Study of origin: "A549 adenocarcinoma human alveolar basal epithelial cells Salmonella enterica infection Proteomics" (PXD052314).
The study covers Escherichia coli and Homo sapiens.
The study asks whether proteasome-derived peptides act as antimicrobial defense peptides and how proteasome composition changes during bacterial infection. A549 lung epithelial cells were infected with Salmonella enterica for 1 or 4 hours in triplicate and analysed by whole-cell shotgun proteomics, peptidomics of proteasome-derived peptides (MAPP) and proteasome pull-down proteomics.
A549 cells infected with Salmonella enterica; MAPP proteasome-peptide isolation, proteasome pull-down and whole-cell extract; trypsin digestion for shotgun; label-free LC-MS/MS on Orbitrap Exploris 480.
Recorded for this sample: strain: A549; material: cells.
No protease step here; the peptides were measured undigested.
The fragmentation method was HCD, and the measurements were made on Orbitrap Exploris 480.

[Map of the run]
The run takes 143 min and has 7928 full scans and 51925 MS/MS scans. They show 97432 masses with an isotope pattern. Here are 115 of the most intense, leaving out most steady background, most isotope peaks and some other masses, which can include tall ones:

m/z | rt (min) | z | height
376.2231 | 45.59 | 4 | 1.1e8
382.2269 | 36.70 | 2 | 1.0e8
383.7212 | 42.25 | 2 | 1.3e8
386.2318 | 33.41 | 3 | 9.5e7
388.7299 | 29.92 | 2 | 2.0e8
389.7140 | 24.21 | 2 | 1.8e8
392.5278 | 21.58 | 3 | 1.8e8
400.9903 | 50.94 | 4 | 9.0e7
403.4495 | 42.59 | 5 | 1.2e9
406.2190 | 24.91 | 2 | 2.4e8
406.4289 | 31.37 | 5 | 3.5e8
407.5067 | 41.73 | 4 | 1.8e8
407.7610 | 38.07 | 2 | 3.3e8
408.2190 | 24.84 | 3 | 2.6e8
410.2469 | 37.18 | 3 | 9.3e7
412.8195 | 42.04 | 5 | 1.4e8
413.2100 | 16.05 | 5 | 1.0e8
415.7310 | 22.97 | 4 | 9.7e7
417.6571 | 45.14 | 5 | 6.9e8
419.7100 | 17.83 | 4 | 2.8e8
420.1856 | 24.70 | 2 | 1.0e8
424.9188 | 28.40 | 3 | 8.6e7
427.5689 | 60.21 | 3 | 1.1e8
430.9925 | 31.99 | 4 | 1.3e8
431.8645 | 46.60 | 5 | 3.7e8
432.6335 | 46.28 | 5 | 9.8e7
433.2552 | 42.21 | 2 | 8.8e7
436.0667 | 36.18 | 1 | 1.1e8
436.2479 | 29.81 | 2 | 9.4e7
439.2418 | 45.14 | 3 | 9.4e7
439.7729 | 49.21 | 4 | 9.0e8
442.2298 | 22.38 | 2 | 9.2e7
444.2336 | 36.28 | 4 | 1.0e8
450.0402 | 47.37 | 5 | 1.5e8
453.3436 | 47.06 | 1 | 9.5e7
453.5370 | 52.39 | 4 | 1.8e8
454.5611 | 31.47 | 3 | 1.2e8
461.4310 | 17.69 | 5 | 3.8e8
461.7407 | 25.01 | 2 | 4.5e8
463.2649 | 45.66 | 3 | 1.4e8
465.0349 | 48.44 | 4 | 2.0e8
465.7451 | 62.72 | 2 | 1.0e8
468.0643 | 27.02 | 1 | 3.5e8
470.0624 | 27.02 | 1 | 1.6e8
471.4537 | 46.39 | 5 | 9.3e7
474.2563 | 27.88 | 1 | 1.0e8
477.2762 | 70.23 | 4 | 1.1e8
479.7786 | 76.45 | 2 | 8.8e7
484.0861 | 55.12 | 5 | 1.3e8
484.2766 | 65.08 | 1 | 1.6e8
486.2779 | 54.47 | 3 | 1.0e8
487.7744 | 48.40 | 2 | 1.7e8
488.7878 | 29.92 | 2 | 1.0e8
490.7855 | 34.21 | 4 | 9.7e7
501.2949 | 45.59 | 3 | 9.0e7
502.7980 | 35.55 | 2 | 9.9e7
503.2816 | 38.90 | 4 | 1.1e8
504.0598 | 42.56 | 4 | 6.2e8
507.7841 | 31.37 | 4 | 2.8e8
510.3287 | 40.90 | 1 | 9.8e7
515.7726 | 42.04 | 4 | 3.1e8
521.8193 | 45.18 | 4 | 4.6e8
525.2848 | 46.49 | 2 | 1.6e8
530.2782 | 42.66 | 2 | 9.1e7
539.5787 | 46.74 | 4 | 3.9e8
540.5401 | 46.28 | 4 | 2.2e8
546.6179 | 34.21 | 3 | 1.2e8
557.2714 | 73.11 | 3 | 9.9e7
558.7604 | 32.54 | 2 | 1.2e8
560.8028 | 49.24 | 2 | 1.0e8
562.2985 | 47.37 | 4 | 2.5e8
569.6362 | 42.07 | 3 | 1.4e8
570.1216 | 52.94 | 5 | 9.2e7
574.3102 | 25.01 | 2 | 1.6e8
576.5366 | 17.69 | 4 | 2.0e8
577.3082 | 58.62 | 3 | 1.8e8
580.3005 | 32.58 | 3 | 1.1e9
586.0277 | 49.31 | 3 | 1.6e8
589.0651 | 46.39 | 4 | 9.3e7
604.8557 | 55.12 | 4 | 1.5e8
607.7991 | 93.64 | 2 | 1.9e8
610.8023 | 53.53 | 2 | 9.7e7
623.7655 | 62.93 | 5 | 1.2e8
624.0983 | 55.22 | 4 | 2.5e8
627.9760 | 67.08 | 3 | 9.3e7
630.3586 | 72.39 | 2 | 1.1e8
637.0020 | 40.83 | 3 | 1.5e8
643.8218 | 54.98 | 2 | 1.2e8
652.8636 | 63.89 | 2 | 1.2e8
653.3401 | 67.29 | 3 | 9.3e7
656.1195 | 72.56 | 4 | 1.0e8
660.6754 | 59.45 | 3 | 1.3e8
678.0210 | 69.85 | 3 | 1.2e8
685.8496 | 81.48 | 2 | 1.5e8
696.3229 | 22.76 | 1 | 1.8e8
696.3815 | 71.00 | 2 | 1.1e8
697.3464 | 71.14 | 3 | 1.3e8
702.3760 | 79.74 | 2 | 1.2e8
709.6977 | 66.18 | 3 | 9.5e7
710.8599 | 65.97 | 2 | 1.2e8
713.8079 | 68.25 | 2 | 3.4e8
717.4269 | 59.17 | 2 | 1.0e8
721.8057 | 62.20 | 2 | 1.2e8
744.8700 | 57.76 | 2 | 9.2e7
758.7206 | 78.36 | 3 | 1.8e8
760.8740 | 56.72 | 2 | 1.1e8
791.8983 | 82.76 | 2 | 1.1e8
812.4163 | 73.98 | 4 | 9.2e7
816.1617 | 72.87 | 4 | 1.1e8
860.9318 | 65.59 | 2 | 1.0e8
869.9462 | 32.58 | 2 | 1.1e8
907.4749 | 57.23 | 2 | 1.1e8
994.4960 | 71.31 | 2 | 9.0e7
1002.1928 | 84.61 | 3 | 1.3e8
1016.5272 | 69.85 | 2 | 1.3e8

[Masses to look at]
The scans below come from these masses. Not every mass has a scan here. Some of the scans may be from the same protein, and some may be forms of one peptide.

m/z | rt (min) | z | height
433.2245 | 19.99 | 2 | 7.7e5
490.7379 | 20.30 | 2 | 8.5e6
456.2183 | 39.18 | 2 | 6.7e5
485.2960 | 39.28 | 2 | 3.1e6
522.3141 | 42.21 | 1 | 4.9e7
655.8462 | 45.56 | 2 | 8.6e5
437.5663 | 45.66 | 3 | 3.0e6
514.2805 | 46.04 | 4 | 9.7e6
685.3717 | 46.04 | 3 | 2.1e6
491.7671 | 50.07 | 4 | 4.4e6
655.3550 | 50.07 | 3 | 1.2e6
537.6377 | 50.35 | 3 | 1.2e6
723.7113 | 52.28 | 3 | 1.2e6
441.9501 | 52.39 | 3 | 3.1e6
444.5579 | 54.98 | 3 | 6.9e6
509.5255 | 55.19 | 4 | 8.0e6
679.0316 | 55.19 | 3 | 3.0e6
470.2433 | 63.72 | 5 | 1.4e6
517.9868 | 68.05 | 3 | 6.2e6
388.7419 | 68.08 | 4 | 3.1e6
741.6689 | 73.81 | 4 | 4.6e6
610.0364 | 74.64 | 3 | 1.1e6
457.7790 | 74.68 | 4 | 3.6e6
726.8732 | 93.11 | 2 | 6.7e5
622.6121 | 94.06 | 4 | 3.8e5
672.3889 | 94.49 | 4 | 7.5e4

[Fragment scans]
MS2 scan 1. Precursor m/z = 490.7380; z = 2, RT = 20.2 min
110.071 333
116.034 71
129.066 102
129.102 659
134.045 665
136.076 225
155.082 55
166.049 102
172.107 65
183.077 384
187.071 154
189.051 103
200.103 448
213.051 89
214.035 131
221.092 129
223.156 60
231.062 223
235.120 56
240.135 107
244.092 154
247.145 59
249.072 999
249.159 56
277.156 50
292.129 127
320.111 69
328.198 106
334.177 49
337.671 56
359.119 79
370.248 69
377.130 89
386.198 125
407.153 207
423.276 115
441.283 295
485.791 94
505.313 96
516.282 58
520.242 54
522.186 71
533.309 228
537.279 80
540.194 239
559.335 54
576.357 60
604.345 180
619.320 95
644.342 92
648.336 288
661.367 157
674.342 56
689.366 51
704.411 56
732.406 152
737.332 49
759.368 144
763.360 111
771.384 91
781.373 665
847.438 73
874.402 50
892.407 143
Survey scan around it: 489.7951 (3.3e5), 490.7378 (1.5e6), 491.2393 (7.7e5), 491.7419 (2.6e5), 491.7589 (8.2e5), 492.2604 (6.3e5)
Match: AQKIYGADD [0.99]
Identified fragments:
116.034  y1-H2O
129.066  int(GA)
134.045  y1
136.076  immonium Y
172.107  a2
183.077  b2-NH3
187.071  int(AD)
200.103  b2
221.092  int(YG)
231.062  y2-H2O
244.092  int(GAD)
249.072  y2
249.159  int(IY-CO)
277.156  int(IY)
292.129  int(YGA)
320.111  y3
328.198  b3
334.177  int(IYG)
359.119  y4-H2O
377.130  y4
423.276  b4-H2O
441.283  b4
522.186  y5-H2O
533.309  int(QKIY)
540.194  y5
604.345  b5
644.342  b6-NH3
661.367  b6
704.411  a7
732.406  b7
763.360  y7-H2O
781.373  y7
847.438  b8
892.407  y8-NH3

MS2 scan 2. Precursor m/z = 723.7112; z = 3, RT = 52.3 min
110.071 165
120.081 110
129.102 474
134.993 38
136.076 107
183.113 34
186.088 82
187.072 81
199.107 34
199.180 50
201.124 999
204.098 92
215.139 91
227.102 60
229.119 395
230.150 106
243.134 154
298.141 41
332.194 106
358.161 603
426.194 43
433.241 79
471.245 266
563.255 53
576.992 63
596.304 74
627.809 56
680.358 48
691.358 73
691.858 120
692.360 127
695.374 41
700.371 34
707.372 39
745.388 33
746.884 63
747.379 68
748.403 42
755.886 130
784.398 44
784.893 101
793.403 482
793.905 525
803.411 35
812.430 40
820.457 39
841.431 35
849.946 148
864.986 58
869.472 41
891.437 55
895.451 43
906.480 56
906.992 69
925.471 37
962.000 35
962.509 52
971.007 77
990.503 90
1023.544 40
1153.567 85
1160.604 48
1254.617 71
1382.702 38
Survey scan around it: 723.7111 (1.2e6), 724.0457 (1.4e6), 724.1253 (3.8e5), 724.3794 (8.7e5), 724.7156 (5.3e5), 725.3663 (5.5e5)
Match: DIELLPEAQHKAEVYTKQG [0.99]
Identified fragments:
110.071  immonium H
136.076  immonium Y
186.088  y2-H2O
187.072  y2-NH3
199.107  int(PE-CO)
201.124  a2
204.098  y2
215.139  int(IE-CO)
227.102  int(PE)
229.119  b2
230.150  int(TK)
243.134  int(IE)
298.141  int(PEA)
332.194  y3
358.161  b3
433.241  y4
471.245  b4
563.255  int(PEAQH)
596.304  y5
680.358  y12 2+
691.358  int(PEAQHK)
695.374  y6
784.398  y14-H2O 2+
784.893  y14-NH3 2+
793.403  y14 2+
793.905  y14 2+ isotope
841.431  y15-NH3 2+
849.946  y15 2+
895.451  y8
906.480  y16 2+
962.000  y17-H2O 2+
962.509  y17-H2O 2+ isotope
971.007  y17 2+
1023.544  y9
1160.604  y10

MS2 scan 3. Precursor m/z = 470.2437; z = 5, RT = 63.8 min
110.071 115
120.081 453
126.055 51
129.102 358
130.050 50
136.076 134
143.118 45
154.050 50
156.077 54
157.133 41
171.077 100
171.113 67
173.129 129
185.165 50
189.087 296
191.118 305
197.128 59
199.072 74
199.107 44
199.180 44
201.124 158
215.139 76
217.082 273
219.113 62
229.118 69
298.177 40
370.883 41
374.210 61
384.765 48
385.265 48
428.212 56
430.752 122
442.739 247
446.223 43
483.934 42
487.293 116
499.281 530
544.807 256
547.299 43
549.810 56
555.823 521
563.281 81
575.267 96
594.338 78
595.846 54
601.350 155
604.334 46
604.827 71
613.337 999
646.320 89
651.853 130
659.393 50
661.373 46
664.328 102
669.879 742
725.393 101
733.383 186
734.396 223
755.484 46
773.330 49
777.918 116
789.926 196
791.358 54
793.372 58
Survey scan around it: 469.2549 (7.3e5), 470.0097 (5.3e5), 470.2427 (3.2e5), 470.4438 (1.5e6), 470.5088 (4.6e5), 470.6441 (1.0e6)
Match: AFKTDTESELDLISRLSREH [0.99]
Identified fragments:
110.071  immonium H
120.081  immonium F
156.077  y1
173.129  int(IS-CO)
189.087  int(TD-CO)
191.118  a2
199.072  int(TD-H2O)
201.124  int(IS)
217.082  int(TD)
219.113  b2
229.118  int(LD)
370.883  y9 3+
442.739  y7 2+
446.223  int(KTDT)
499.281  y8 2+
555.823  y9 2+
563.281  b5
604.334  y10-H2O 2+
604.827  y10-NH3 2+
613.337  y10 2+
646.320  b6-H2O
664.328  b6
669.879  y11 2+
725.393  y12-H2O 2+
734.396  y12 2+
777.918  y13 2+
793.372  b7

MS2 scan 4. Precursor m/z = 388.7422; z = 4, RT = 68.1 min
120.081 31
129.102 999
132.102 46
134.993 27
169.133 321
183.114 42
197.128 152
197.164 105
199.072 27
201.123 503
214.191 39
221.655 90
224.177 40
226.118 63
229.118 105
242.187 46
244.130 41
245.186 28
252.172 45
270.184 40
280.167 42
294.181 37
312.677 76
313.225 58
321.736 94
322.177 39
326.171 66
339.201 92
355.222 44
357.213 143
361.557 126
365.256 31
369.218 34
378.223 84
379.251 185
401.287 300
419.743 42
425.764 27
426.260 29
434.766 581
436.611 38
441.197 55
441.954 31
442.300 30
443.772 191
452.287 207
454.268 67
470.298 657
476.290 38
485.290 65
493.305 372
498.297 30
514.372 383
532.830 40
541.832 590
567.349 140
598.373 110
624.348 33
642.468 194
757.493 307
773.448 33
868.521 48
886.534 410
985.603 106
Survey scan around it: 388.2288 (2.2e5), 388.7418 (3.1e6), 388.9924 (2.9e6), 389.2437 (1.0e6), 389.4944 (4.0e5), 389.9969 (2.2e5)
Match: DLKLPVEDKIRII [0.99]
Identified fragments:
132.102  y1
169.133  int(PV-CO)
197.128  int(PV)
201.123  a2
214.191  int(LK-CO)
229.118  b2
242.187  int(LK)
244.130  int(DK)
245.186  y2
313.225  y5-NH3 2+
321.736  y5 2+
326.171  int(PVE)
339.201  b3-H2O
357.213  b3
361.557  y9 3+
379.251  y6 2+
401.287  y3
434.766  y7-H2O 2+
441.197  int(PVED)
441.954  y11 3+
442.300  a4
443.772  y7 2+
452.287  b4-H2O
470.298  b4
493.305  y8 2+
514.372  y4
532.830  y9-H2O 2+
541.832  y9 2+
567.349  b5
598.373  y10 2+
642.468  y5
757.493  y6
868.521  y7-H2O
886.534  y7
985.603  y8

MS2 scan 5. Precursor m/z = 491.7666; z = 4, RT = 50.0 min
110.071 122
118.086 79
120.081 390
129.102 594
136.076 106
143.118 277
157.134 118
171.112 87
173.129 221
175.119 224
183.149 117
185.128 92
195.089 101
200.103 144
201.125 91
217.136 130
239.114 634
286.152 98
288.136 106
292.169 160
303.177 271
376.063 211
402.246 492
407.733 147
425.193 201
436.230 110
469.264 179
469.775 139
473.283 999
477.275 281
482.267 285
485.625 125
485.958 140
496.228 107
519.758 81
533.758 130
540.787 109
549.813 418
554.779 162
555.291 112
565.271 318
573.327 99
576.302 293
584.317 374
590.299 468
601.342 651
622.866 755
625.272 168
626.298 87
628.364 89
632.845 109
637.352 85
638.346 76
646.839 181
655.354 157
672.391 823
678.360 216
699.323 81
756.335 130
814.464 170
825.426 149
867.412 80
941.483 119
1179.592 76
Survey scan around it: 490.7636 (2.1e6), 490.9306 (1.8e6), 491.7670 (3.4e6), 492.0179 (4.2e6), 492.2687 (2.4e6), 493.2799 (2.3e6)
Match: THWAEGGKGALALAQAVQR [0.99]
Identified fragments:
110.071  immonium H
143.118  int(AV-CO)
157.134  int(AL-CO)
171.112  int(AV)
175.119  y1
185.128  int(AL)
200.103  int(AQ)
239.114  b2
286.152  y2-NH3
303.177  y2
402.246  y3
425.193  b3
473.283  y4
496.228  b4
554.779  b11 2+
584.317  y5-NH3
590.299  b12 2+
601.342  y5
625.272  b5
646.839  b13 2+
655.354  y6-NH3
867.412  b8
1179.592  b12

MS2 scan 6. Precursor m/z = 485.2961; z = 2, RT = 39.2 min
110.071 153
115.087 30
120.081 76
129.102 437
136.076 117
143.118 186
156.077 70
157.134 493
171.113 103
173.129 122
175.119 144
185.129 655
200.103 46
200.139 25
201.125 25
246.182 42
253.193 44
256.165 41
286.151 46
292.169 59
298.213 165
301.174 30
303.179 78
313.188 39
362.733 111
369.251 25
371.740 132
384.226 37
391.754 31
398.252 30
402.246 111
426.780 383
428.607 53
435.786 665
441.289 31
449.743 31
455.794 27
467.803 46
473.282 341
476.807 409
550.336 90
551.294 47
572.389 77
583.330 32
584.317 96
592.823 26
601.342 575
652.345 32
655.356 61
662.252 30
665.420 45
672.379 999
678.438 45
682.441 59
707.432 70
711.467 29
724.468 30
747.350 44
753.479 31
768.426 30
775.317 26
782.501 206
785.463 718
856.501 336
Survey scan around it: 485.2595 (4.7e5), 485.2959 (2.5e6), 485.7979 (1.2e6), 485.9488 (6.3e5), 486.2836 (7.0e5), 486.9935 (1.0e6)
Compared with scan 5, the neutral mass is about 994.46 Da lighter. Recurring here: scan 5's y1, y2, y3, y4 and y5. Shifted by that mass: that scan's b12 to 185.129 (b2 here).
Match: LALAQAVQR [0.99]
Identified fragments:
143.118  int(AV-CO)
157.134  a2
171.113  int(AV)
175.119  y1
185.129  b2
200.103  int(AQ)
256.165  int(ALA)
286.151  y2-NH3
298.213  b3
301.174  y5 2+
303.179  y2
313.188  int(LAQ)
369.251  b4
384.226  int(ALAQ)
402.246  y3
473.282  y4
550.336  b6-H2O
584.317  y5-NH3
601.342  y5
655.356  y6-NH3
672.379  y6
785.463  y7
856.501  y8

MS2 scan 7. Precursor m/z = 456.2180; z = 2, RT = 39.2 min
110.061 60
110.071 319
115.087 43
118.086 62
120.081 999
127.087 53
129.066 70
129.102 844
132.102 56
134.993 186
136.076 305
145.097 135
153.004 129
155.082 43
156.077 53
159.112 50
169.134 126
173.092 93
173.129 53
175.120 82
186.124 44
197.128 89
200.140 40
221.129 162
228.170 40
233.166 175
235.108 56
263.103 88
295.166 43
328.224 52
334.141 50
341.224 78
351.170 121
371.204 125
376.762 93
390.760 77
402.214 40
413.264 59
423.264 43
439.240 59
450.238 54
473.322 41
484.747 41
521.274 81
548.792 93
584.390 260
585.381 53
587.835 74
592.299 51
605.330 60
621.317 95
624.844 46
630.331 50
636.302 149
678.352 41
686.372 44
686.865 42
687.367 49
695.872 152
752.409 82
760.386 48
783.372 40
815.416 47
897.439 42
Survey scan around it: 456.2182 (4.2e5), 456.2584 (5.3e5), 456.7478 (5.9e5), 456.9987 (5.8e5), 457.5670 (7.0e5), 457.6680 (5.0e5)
Match: GAFDAVKCT [0.95]
Identified fragments:
120.081  immonium F
129.066  b2
334.141  y3-NH3
351.170  y3
402.214  int(AVKC)
450.238  y4
521.274  y5
636.302  y6
783.372  y7

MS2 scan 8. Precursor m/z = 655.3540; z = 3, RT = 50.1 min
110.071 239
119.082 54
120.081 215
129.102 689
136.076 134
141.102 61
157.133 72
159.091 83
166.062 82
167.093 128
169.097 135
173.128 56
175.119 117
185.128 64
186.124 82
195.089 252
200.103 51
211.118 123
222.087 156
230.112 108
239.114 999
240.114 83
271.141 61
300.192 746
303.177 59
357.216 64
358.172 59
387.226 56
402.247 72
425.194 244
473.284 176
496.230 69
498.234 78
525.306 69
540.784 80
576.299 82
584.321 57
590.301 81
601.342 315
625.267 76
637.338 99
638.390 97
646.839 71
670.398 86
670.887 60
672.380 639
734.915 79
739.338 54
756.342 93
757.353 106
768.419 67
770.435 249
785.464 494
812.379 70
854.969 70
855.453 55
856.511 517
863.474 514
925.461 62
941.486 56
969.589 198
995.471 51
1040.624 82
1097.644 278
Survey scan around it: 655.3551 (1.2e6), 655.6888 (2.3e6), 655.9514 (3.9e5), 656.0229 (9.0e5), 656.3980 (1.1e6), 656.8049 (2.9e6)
Same neutral mass as scan 5, at another charge and at about the same time. The peaks in common include that scan's b4, b12 2+, b13 2+, y1, y2, y3, y4 and y5.
Match: THWAEGGKGALALAQAVQR [0.99]
Identified fragments:
110.071  immonium H
157.133  int(AL-CO)
159.091  immonium W
175.119  y1
185.128  int(AL)
186.124  int(GK)
200.103  int(AQ)
211.118  a2
239.114  b2
271.141  int(AQA)
303.177  y2
402.247  y3
425.194  b3
473.284  y4
496.230  b4
498.234  b10 2+
584.321  y5-NH3
590.301  b12 2+
601.342  y5
646.839  b13 2+
670.398  y14 2+
672.380  y6
734.915  y15 2+
770.435  y16 2+
785.464  y7
854.969  y17-NH3 2+
863.474  y17 2+
969.589  y9
995.471  b10
1040.624  y10
1097.644  y11

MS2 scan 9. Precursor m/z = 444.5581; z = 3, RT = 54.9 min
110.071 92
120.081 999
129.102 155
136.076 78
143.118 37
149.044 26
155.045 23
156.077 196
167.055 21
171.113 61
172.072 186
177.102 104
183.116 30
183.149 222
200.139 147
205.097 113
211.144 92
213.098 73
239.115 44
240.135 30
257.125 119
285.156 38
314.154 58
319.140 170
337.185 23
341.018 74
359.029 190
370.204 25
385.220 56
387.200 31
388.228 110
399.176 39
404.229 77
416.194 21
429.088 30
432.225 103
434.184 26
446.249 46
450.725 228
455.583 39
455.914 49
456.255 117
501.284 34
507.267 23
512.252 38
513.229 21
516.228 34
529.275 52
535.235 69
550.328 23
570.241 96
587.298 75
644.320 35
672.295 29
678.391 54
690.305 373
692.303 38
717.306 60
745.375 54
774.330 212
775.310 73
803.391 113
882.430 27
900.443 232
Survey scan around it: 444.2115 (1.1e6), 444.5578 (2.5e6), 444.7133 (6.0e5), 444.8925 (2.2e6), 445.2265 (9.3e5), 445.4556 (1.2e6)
Match: FGNLPICMAKTH [0.99]
Identified fragments:
110.071  immonium H
120.081  immonium F
156.077  y1
172.072  int(GN)
177.102  a2
183.149  int(LP-CO)
200.139  int(AK)
205.097  b2
211.144  int(LP)
239.115  y2-H2O
257.125  y2
285.156  int(GNL)
314.154  int(PIC)
319.140  b3
385.220  y3
404.229  a4
432.225  b4
450.725  y8 2+
456.255  y4
501.284  a5
507.267  y9 2+
512.252  b5-NH3
516.228  int(PICMA)
529.275  b5
587.298  y5
672.295  y6-H2O
690.305  y6
745.375  b7
803.391  y7
882.430  y8-H2O
900.443  y8

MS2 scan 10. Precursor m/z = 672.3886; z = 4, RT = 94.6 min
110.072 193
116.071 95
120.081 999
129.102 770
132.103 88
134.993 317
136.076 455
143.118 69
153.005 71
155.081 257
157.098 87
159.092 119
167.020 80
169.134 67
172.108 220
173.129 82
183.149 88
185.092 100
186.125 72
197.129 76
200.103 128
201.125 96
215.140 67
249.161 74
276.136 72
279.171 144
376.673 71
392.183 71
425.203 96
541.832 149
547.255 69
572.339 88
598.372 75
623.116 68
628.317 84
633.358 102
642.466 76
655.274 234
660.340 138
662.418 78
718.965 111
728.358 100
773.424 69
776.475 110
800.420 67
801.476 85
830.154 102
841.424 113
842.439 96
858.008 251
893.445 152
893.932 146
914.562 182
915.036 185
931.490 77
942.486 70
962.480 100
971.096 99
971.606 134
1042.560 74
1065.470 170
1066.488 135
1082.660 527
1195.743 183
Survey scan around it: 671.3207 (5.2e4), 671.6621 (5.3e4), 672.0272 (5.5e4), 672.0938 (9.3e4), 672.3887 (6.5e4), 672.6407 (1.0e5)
Compared with scan 4, the neutral mass is about 1134.59 Da heavier. Shared peaks include that scan's y1, y5, y9 2+ and y10 2+.
Match: QAPSSFQLLYDLKLPVEDKIRII [0.90]
Identified fragments:
120.081  immonium F
132.103  y1
136.076  immonium Y
157.098  int(PS-CO)
169.134  int(PV-CO)
172.108  a2
185.092  int(PS)
197.129  int(PV)
200.103  b2
276.136  int(FQ)
392.183  int(LYD)
541.832  y9 2+
547.255  int(PSSFQ)
572.339  y14 3+
598.372  y10 2+
642.466  y5
660.340  int(PSSFQL)
662.418  y11 2+
718.965  y12 2+
776.475  y13 2+
841.424  b8-H2O
858.008  y14 2+
914.562  y15 2+
971.096  y16 2+
971.606  y16 2+ isotope
1082.660  y9
1195.743  y10

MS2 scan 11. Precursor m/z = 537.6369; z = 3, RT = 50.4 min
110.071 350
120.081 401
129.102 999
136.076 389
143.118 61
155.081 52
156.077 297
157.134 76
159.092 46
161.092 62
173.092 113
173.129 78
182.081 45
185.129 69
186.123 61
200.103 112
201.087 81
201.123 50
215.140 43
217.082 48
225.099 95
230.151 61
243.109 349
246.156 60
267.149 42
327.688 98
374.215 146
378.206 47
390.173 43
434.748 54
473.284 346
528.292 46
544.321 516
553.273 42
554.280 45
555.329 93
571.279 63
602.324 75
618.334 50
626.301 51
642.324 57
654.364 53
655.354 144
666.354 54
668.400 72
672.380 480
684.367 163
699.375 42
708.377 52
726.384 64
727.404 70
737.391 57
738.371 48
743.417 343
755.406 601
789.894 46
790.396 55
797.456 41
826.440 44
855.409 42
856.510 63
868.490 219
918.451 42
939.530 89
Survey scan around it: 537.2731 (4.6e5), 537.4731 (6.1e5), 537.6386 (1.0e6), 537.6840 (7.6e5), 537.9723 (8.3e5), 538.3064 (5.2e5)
Match: AEGGKGALALAQAVQRA [0.99]
Identified fragments:
157.134  int(AL-CO)
173.092  a2
185.129  int(AL)
186.123  int(GK)
200.103  int(AQ)
201.087  b2
246.156  y2
374.215  y3
378.206  b9 2+
434.748  b10 2+
473.284  y4
544.321  y5
553.273  b7-H2O
571.279  b7
655.354  y6-NH3
666.354  b8-H2O
672.380  y6
684.367  b8
726.384  y7-NH3
737.391  b9-H2O
743.417  y7
755.406  b9
868.490  b10
939.530  b11

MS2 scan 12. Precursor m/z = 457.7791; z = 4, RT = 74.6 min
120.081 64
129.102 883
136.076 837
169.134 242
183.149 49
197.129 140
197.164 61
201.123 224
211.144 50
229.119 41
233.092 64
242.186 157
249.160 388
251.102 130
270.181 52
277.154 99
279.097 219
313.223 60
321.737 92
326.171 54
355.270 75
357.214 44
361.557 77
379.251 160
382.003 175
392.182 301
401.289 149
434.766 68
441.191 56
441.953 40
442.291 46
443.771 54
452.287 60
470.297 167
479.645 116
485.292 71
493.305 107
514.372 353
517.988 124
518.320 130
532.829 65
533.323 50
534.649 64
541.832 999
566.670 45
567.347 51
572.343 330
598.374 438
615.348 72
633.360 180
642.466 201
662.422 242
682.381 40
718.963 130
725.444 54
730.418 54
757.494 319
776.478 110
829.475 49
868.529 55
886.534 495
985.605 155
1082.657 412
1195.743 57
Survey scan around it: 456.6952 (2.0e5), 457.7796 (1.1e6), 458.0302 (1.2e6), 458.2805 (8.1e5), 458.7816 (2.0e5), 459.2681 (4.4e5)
Relative to scan 4, the neutral mass is about 276.15 Da heavier. Recurring here: that scan's y7, y7 2+, y8, y8 2+, y9 2+, y9 3+, y10 2+ and y11 3+. Moved by the same mass: that scan's b3 to 633.360 (b5 here).
Match: LYDLKLPVEDKIRII [0.99]
Identified fragments:
136.076  immonium Y
169.134  int(PV-CO)
183.149  int(LP-CO)
197.129  int(PV)
201.123  int(DL-CO)
211.144  int(LP)
229.119  int(DL)
242.186  int(LK)
249.160  a2
251.102  int(YD-CO)
277.154  b2
279.097  int(YD)
313.223  y5-NH3 2+
321.737  y5 2+
326.171  int(PVE)
355.270  int(LKL)
357.214  int(DLK)
361.557  y9 3+
379.251  y6 2+
392.182  b3
401.289  y3
434.766  y7-H2O 2+
441.953  y11 3+
442.291  y11 3+ isotope
443.771  y7 2+
470.297  int(DLKL)
479.645  y12 3+
493.305  y8 2+
514.372  y4
517.988  y13 3+
518.320  y13 3+ isotope
532.829  y9-H2O 2+
533.323  y9-NH3 2+
541.832  y9 2+
572.343  y14 3+
598.374  y10 2+
615.348  b5-H2O
633.360  b5
642.466  y5
662.422  y11 2+
682.381  int(PVEDKI)
718.963  y12 2+
757.494  y6
776.478  y13 2+
868.529  y7-H2O
886.534  y7
985.605  y8
1082.657  y9
1195.743  y10

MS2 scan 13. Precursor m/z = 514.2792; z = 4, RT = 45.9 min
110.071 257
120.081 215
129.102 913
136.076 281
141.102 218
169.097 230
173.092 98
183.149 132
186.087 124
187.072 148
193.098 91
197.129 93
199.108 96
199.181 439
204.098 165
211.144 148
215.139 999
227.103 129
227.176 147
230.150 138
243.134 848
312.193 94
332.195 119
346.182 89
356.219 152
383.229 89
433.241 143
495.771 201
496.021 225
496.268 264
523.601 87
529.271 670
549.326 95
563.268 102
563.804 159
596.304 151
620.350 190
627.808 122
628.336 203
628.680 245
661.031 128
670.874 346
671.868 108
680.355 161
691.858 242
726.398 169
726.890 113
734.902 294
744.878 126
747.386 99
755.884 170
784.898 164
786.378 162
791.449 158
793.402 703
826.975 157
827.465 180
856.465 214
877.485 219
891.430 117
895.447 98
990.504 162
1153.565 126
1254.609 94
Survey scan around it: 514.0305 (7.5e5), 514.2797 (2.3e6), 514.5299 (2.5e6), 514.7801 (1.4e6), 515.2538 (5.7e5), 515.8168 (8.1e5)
Against scan 2, this peptide measures about 115.02 Da lighter. Recurring here: scan 2's y2, y3, y4, y5, y8 and y14 2+. Shifted by that mass: that scan's b3 to 243.134 (b2 here), b4 to 356.219 (b3 here).
Match: IELLPEAQHKAEVYTKQG [0.99]
Identified fragments:
110.071  immonium H
136.076  immonium Y
186.087  y2-H2O
187.072  y2-NH3
204.098  y2
215.139  a2
243.134  b2
332.195  y3
356.219  b3
433.241  y4
529.271  y14 3+
596.304  y5
744.878  y13 2+
784.898  y14-NH3 2+
793.402  y14 2+
895.447  y8

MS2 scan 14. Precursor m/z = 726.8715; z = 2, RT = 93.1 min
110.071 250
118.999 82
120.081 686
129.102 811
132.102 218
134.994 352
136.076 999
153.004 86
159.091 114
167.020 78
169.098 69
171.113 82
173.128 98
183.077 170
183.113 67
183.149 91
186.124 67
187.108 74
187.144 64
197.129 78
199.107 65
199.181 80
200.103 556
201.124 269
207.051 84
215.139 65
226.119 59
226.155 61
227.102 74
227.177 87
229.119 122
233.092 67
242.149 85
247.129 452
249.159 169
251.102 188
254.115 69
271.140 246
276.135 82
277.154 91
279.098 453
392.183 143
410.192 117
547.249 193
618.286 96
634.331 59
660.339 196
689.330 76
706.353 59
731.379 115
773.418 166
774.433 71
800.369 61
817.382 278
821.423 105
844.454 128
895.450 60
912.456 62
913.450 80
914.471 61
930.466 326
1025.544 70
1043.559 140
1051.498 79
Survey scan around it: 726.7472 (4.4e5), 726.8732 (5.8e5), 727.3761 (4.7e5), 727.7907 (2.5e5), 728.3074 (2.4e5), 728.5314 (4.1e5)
Match: AQAPSSFQLLYDL [0.99]
Identified fragments:
120.081  immonium F
132.102  y1
136.076  immonium Y
169.098  int(AP)
183.077  b2-NH3
199.181  int(LL-CO)
200.103  b2
227.177  int(LL)
229.119  y2-H2O
242.149  int(QL)
247.129  y2
249.159  int(LY-CO)
251.102  int(YD-CO)
254.115  b3-NH3
271.140  b3
276.135  int(FQ)
277.154  int(LY)
279.098  int(YD)
392.183  y3-H2O
410.192  y3
547.249  int(PSSFQ)
660.339  int(PSSFQL)
689.330  b7
817.382  b8
912.456  b9-H2O
913.450  b9-NH3
930.466  b9
1025.544  b10-H2O
1043.559  b10

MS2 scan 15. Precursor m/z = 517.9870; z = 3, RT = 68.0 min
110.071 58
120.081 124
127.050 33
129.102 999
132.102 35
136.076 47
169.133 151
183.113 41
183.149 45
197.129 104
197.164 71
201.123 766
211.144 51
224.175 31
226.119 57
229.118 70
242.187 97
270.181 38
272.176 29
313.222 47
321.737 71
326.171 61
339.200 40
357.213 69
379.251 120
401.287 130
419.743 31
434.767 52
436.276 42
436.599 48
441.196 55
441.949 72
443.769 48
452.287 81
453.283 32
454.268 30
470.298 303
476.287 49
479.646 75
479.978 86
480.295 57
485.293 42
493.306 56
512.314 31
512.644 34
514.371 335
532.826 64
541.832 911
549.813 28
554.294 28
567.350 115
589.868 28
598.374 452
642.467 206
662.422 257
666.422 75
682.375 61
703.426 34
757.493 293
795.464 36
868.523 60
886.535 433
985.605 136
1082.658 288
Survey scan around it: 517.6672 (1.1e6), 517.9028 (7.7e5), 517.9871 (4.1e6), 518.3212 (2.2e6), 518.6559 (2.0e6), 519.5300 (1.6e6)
Same neutral mass as scan 4, at another charge and at about the same time. Recurring here: that scan's y6 2+, y7, y7 2+, y8, y8 2+, y9 2+, y10 2+ and y11 3+.
Match: DLKLPVEDKIRII [0.99]
Identified fragments:
132.102  y1
169.133  int(PV-CO)
183.149  int(LP-CO)
197.129  int(PV)
201.123  a2
211.144  int(LP)
229.118  b2
242.187  int(LK)
313.222  y5-NH3 2+
321.737  y5 2+
326.171  int(PVE)
339.200  b3-H2O
357.213  b3
379.251  y6 2+
401.287  y3
434.767  y7-H2O 2+
441.196  int(PVED)
441.949  y11 3+
443.769  y7 2+
452.287  b4-H2O
470.298  b4
479.646  y12 3+
479.978  y12 3+ isotope
493.306  y8 2+
512.314  parent-NH3 3+
512.644  parent-NH3 3+ isotope
514.371  y4
532.826  y9-H2O 2+
541.832  y9 2+
567.350  b5
598.374  y10 2+
642.467  y5
662.422  y11 2+
666.422  b6
682.375  int(PVEDKI)
757.493  y6
795.464  b7
868.523  y7-H2O
886.535  y7
985.605  y8
1082.658  y9

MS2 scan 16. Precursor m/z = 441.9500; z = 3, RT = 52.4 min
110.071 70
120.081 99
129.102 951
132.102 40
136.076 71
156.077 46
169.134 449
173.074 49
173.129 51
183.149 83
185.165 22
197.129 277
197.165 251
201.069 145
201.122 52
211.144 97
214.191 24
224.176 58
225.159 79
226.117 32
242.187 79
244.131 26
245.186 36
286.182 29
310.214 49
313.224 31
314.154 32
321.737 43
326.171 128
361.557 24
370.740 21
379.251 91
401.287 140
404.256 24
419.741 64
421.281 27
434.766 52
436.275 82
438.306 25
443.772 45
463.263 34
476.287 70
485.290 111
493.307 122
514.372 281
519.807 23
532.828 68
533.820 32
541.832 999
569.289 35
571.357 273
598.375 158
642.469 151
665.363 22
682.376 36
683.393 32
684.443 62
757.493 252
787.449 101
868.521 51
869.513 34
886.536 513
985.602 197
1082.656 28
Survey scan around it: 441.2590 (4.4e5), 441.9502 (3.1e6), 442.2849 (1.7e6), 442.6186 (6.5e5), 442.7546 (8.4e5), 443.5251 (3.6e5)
Relative to scan 15, the neutral mass is about 228.11 Da lighter. The peaks in common include scan 15's y6 2+, y7, y7 2+, y8, y8 2+, y9, y9 2+ and y10 2+. Moved by the same mass: that scan's b4 to 242.187 (b2 here), b6 to 438.306 (b4 here).
Match: KLPVEDKIRII [0.99]
Identified fragments:
132.102  y1
169.134  int(PV-CO)
197.129  int(PV)
211.144  b4-NH3 2+
214.191  a2
224.176  b2-H2O
225.159  b2-NH3
242.187  b2
244.131  int(DK)
245.186  y2
310.214  int(LPV)
313.224  y5-NH3 2+
321.737  y5 2+
326.171  int(PVE)
361.557  y9 3+
370.740  y6-NH3 2+
379.251  y6 2+
401.287  y3
421.281  b4-NH3
434.766  y7-H2O 2+
436.275  parent-NH3 3+
438.306  b4
443.772  y7 2+
493.307  y8 2+
514.372  y4
532.828  y9-H2O 2+
541.832  y9 2+
569.289  int(PVEDK)
598.375  y10 2+
642.469  y5
682.376  b6
757.493  y6
868.521  y7-H2O
869.513  y7-NH3
886.536  y7
985.602  y8
1082.656  y9
Further peaks fit a co-eluting peptide: PCLPVLSR, charge 2, m/z 442.75; its peaks: b2 201.069, b3 314.154, y5 571.357, y6 684.443, y7 787.449

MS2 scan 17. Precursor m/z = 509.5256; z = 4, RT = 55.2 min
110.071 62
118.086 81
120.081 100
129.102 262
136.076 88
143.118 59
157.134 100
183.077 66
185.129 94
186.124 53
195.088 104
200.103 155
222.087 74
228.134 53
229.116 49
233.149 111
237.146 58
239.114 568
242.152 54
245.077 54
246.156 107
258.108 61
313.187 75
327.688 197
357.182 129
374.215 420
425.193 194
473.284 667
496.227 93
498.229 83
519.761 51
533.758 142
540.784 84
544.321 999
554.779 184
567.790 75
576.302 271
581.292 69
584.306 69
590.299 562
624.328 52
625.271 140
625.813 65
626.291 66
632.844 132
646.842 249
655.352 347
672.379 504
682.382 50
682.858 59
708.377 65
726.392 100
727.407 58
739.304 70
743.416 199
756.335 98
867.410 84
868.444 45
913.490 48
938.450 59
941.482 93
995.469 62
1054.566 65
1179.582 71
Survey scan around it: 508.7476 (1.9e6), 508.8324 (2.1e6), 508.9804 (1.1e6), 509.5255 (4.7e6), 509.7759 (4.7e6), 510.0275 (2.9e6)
Relative to scan 8, the neutral mass is about 71.03 Da heavier. Shared peaks include that scan's b2, b3, b4, b10, b12 2+ and b13 2+. Moved by the same mass: scan 8's y1 to 246.156 (y2 here), y2 to 374.215 (y3 here), y3 to 473.284 (y4 here), y4 to 544.321 (y5 here), y5 to 672.379 (y6 here).
Match: THWAEGGKGALALAQAVQRA [0.99]
Identified fragments:
110.071  immonium H
157.134  int(AL-CO)
185.129  int(AL)
186.124  int(GK)
200.103  int(AQ)
228.134  int(VQ)
237.146  y4 2+
239.114  b2
242.152  int(GAL)
246.156  y2
258.108  int(AEG)
313.187  int(LAQ)
374.215  y3
425.193  b3
473.284  y4
496.227  b4
544.321  y5
554.779  b11 2+
581.292  b12-H2O 2+
590.299  b12 2+
625.271  b5
646.842  b13 2+
655.352  y6-NH3
672.379  y6
726.392  y7-NH3
743.416  y7
867.410  b8
995.469  b10
1179.582  b12

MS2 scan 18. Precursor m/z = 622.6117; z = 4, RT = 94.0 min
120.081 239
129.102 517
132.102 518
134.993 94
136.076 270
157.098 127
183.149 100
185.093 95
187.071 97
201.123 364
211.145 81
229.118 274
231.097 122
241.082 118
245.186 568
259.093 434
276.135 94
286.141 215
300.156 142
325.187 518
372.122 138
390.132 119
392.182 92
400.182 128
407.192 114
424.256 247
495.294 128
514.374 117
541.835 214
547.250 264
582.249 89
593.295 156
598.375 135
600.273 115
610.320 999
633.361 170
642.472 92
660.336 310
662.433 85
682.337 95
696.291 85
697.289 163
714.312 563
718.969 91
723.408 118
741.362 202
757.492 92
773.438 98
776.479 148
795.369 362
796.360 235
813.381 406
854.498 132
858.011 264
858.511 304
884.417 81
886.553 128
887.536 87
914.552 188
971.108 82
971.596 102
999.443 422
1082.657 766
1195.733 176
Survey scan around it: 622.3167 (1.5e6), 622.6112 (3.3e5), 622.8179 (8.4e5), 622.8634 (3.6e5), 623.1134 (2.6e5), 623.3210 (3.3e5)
Against scan 10, the neutral mass is about 199.11 Da lighter. Shared peaks include that scan's y10, y10 2+, y11 2+, y12 2+, y13 2+, y14 2+, y15 2+ and y16 2+.
Match: PSSFQLLYDLKLPVEDKIRII [0.99]
Identified fragments:
120.081  immonium F
132.102  y1
136.076  immonium Y
157.098  a2
185.093  b2
245.186  y2
392.182  int(LYD)
514.374  y4
541.835  y9 2+
547.250  b5
598.375  y10 2+
642.472  y5
660.336  b6
662.433  y11 2+
718.969  y12 2+
757.492  y6
776.479  y13 2+
858.011  y14 2+
858.511  y14 2+ isotope
914.552  y15 2+
971.108  y16 2+
1082.657  y9
1195.733  y10

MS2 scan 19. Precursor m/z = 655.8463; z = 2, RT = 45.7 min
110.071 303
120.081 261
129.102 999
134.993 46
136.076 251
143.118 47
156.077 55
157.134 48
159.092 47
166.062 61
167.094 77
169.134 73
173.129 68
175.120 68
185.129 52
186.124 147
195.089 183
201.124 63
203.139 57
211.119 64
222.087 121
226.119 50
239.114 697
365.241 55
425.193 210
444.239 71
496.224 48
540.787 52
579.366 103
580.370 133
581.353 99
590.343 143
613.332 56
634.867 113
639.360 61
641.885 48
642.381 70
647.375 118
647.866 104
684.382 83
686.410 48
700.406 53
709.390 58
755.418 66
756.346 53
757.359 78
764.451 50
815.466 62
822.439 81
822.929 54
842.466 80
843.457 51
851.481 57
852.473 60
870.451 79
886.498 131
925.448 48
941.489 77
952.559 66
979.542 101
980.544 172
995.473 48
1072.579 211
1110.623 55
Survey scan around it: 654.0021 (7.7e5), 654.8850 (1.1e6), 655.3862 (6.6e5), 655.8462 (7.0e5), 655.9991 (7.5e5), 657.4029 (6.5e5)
Compared with scan 5, this peptide measures about 653.36 Da lighter. The peaks in common include scan 5's b2, b3 and b4.
Match: THWAEGGKGALAL [0.99]
Identified fragments:
110.071  immonium H
159.092  immonium W
185.129  y2-H2O
203.139  y2
211.119  a2
239.114  b2
425.193  b3
496.224  b4
815.466  y9
886.498  y10
995.473  b10
1072.579  y11

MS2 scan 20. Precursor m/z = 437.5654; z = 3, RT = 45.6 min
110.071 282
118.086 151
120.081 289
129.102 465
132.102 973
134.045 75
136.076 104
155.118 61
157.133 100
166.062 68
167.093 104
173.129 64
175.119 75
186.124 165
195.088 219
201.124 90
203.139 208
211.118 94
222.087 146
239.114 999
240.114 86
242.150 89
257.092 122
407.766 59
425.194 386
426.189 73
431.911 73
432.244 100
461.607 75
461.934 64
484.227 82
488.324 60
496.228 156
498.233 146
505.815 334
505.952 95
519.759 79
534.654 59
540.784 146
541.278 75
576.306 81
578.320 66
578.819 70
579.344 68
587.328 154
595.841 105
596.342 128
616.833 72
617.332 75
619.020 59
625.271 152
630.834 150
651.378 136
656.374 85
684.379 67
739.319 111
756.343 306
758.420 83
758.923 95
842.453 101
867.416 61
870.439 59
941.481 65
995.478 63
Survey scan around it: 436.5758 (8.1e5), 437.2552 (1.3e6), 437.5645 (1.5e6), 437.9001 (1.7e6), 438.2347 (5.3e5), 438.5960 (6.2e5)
The same neutral mass as scan 19, at another charge and at about the same time. Shared peaks include scan 19's b2, b3, b4, b10 and y2.
Match: THWAEGGKGALAL [0.99]
Identified fragments:
110.071  immonium H
132.102  y1
203.139  y2
211.118  a2
239.114  b2
242.150  int(GAL)
425.194  b3
496.228  b4
498.233  b10 2+
625.271  b5
739.319  b7
867.416  b8
995.478  b10

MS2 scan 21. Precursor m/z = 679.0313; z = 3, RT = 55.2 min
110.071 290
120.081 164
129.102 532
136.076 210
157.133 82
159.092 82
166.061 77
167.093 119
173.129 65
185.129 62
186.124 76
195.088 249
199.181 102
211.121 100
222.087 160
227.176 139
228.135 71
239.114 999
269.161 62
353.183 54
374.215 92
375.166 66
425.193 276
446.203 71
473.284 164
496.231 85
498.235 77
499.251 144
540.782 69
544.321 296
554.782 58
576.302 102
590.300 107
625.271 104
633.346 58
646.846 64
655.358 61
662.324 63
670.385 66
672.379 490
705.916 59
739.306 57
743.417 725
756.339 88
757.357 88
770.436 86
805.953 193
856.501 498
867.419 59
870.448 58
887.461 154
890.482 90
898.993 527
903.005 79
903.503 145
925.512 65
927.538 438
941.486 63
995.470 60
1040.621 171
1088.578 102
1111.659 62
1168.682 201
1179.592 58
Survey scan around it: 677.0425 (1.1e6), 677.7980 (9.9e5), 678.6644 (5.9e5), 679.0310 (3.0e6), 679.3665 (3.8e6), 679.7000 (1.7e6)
The same neutral mass as scan 17, at another charge and at about the same time. The peaks in common include scan 17's b12, b12 2+, b13 2+, y3, y4, y5, y6 and y7.
Match: THWAEGGKGALALAQAVQRA [0.99]
Identified fragments:
110.071  immonium H
157.133  int(AL-CO)
159.092  immonium W
185.129  int(AL)
186.124  int(GK)
211.121  a2
228.135  int(VQ)
239.114  b2
374.215  y3
425.193  b3
473.284  y4
496.231  b4
498.235  b10 2+
544.321  y5
554.782  b11 2+
590.300  b12 2+
625.271  b5
646.846  b13 2+
655.358  y6-NH3
672.379  y6
705.916  y15 2+
743.417  y7
770.436  y16 2+
805.953  y17 2+
856.501  y8
867.419  b8
890.482  y18-NH3 2+
898.993  y18 2+
927.538  y9
995.470  b10
1040.621  y10
1111.659  y11
1168.682  y12
1179.592  b12

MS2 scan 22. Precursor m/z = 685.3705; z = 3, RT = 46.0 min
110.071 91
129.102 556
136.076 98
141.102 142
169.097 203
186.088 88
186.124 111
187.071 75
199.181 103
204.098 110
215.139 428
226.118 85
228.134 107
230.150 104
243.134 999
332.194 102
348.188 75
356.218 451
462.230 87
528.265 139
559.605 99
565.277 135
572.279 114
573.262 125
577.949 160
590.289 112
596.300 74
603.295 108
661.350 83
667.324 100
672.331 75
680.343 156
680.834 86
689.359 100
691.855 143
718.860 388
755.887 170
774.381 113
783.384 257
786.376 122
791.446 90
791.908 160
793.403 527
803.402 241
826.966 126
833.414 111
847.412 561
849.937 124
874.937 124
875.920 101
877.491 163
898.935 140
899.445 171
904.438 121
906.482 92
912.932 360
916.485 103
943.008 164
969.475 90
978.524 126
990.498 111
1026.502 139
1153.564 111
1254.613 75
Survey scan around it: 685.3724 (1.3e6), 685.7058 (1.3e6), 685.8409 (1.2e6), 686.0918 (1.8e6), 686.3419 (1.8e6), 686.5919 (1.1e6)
Same neutral mass as scan 13, at another charge and at about the same time. Recurring here: scan 13's b2, b3, y2, y3, y5 and y14 2+.
Match: IELLPEAQHKAEVYTKQG [0.90]
Identified fragments:
110.071  immonium H
136.076  immonium Y
186.088  y2-H2O
187.071  y2-NH3
204.098  y2
215.139  a2
243.134  b2
332.194  y3
348.188  y6 2+
356.218  b3
596.300  y5
680.343  y12 2+
793.403  y14 2+
849.937  y15 2+
906.482  y16 2+

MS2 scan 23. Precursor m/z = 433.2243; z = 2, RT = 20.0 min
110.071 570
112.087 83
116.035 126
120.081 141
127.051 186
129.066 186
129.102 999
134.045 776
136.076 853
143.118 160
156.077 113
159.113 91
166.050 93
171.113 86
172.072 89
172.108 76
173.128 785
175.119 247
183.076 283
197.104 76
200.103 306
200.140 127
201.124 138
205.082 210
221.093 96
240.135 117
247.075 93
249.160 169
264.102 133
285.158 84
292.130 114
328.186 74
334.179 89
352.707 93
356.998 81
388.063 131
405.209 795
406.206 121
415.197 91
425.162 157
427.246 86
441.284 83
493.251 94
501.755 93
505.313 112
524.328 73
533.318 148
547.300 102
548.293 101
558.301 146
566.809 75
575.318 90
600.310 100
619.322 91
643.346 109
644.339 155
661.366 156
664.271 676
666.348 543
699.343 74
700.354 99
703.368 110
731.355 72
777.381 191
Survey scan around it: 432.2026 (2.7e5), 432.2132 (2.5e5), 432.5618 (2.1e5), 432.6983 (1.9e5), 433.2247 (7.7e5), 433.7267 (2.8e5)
Compared with scan 1, the neutral mass is about 115.03 Da lighter. The peaks in common include scan 1's b2, b4, b6 and y1. Moved by the same mass: that scan's y3 to 205.082 (y2 here), y5 to 425.162 (y4 here), y7 to 666.348 (y6 here).
Match: AQKIYGAD [0.95]
Identified fragments:
116.035  y1-H2O
134.045  y1
136.076  immonium Y
172.108  a2
183.076  b2-NH3
200.103  b2
205.082  y2
292.130  int(YGA)
425.162  y4
441.284  b4
644.339  b6-NH3
661.366  b6
666.348  y6
777.381  y7-NH3

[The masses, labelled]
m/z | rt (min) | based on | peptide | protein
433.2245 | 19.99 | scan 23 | AQKIYGAD | MTHFD1
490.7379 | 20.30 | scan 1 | AQKIYGADD | MTHFD1
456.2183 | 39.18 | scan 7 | GAFDAVKCT | MTHFD1
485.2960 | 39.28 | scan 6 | LALAQAVQR | MTHFD1
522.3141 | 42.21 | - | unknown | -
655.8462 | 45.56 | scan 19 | THWAEGGKGALAL | MTHFD1
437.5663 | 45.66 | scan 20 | THWAEGGKGALAL | MTHFD1
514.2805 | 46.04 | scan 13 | IELLPEAQHKAEVYTKQG | MTHFD1
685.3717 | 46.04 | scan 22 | IELLPEAQHKAEVYTKQG | MTHFD1
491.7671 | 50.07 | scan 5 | THWAEGGKGALALAQAVQR | MTHFD1
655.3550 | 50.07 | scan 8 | THWAEGGKGALALAQAVQR | MTHFD1
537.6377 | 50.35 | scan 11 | AEGGKGALALAQAVQRA | MTHFD1
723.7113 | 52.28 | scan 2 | DIELLPEAQHKAEVYTKQG | MTHFD1
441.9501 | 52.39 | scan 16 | KLPVEDKIRII | MTHFD1
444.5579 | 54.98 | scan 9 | FGNLPICMAKTH | MTHFD1 (or a close relative)
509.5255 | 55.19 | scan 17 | THWAEGGKGALALAQAVQRA | MTHFD1
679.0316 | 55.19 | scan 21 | THWAEGGKGALALAQAVQRA | MTHFD1
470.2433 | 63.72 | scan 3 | AFKTDTESELDLISRLSREH | MTHFD1
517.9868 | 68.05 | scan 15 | DLKLPVEDKIRII | MTHFD1
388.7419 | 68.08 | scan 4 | DLKLPVEDKIRII | MTHFD1
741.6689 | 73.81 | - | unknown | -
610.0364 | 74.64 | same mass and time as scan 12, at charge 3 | LYDLKLPVEDKIRII | MTHFD1
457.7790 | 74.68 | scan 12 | LYDLKLPVEDKIRII | MTHFD1
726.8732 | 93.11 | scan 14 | AQAPSSFQLLYDL | MTHFD1
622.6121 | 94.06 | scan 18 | PSSFQLLYDLKLPVEDKIRII | MTHFD1
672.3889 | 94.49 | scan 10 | QAPSSFQLLYDLKLPVEDKIRII | MTHFD1

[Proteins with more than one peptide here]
- Scans 1, 2, 3, 4, 5, 6, 7, 8, 9, 10, 11, 12, 13, 14, 15, 16, 17, 18, 19, 20, 21, 22 and 23: 18 peptides of C-1-tetrahydrofolate synthase, cytoplasmic (MTHFD1, P11586). These scans cover residues 758-868 of its 935 residues. 1 of the peptides could also come from a close relative.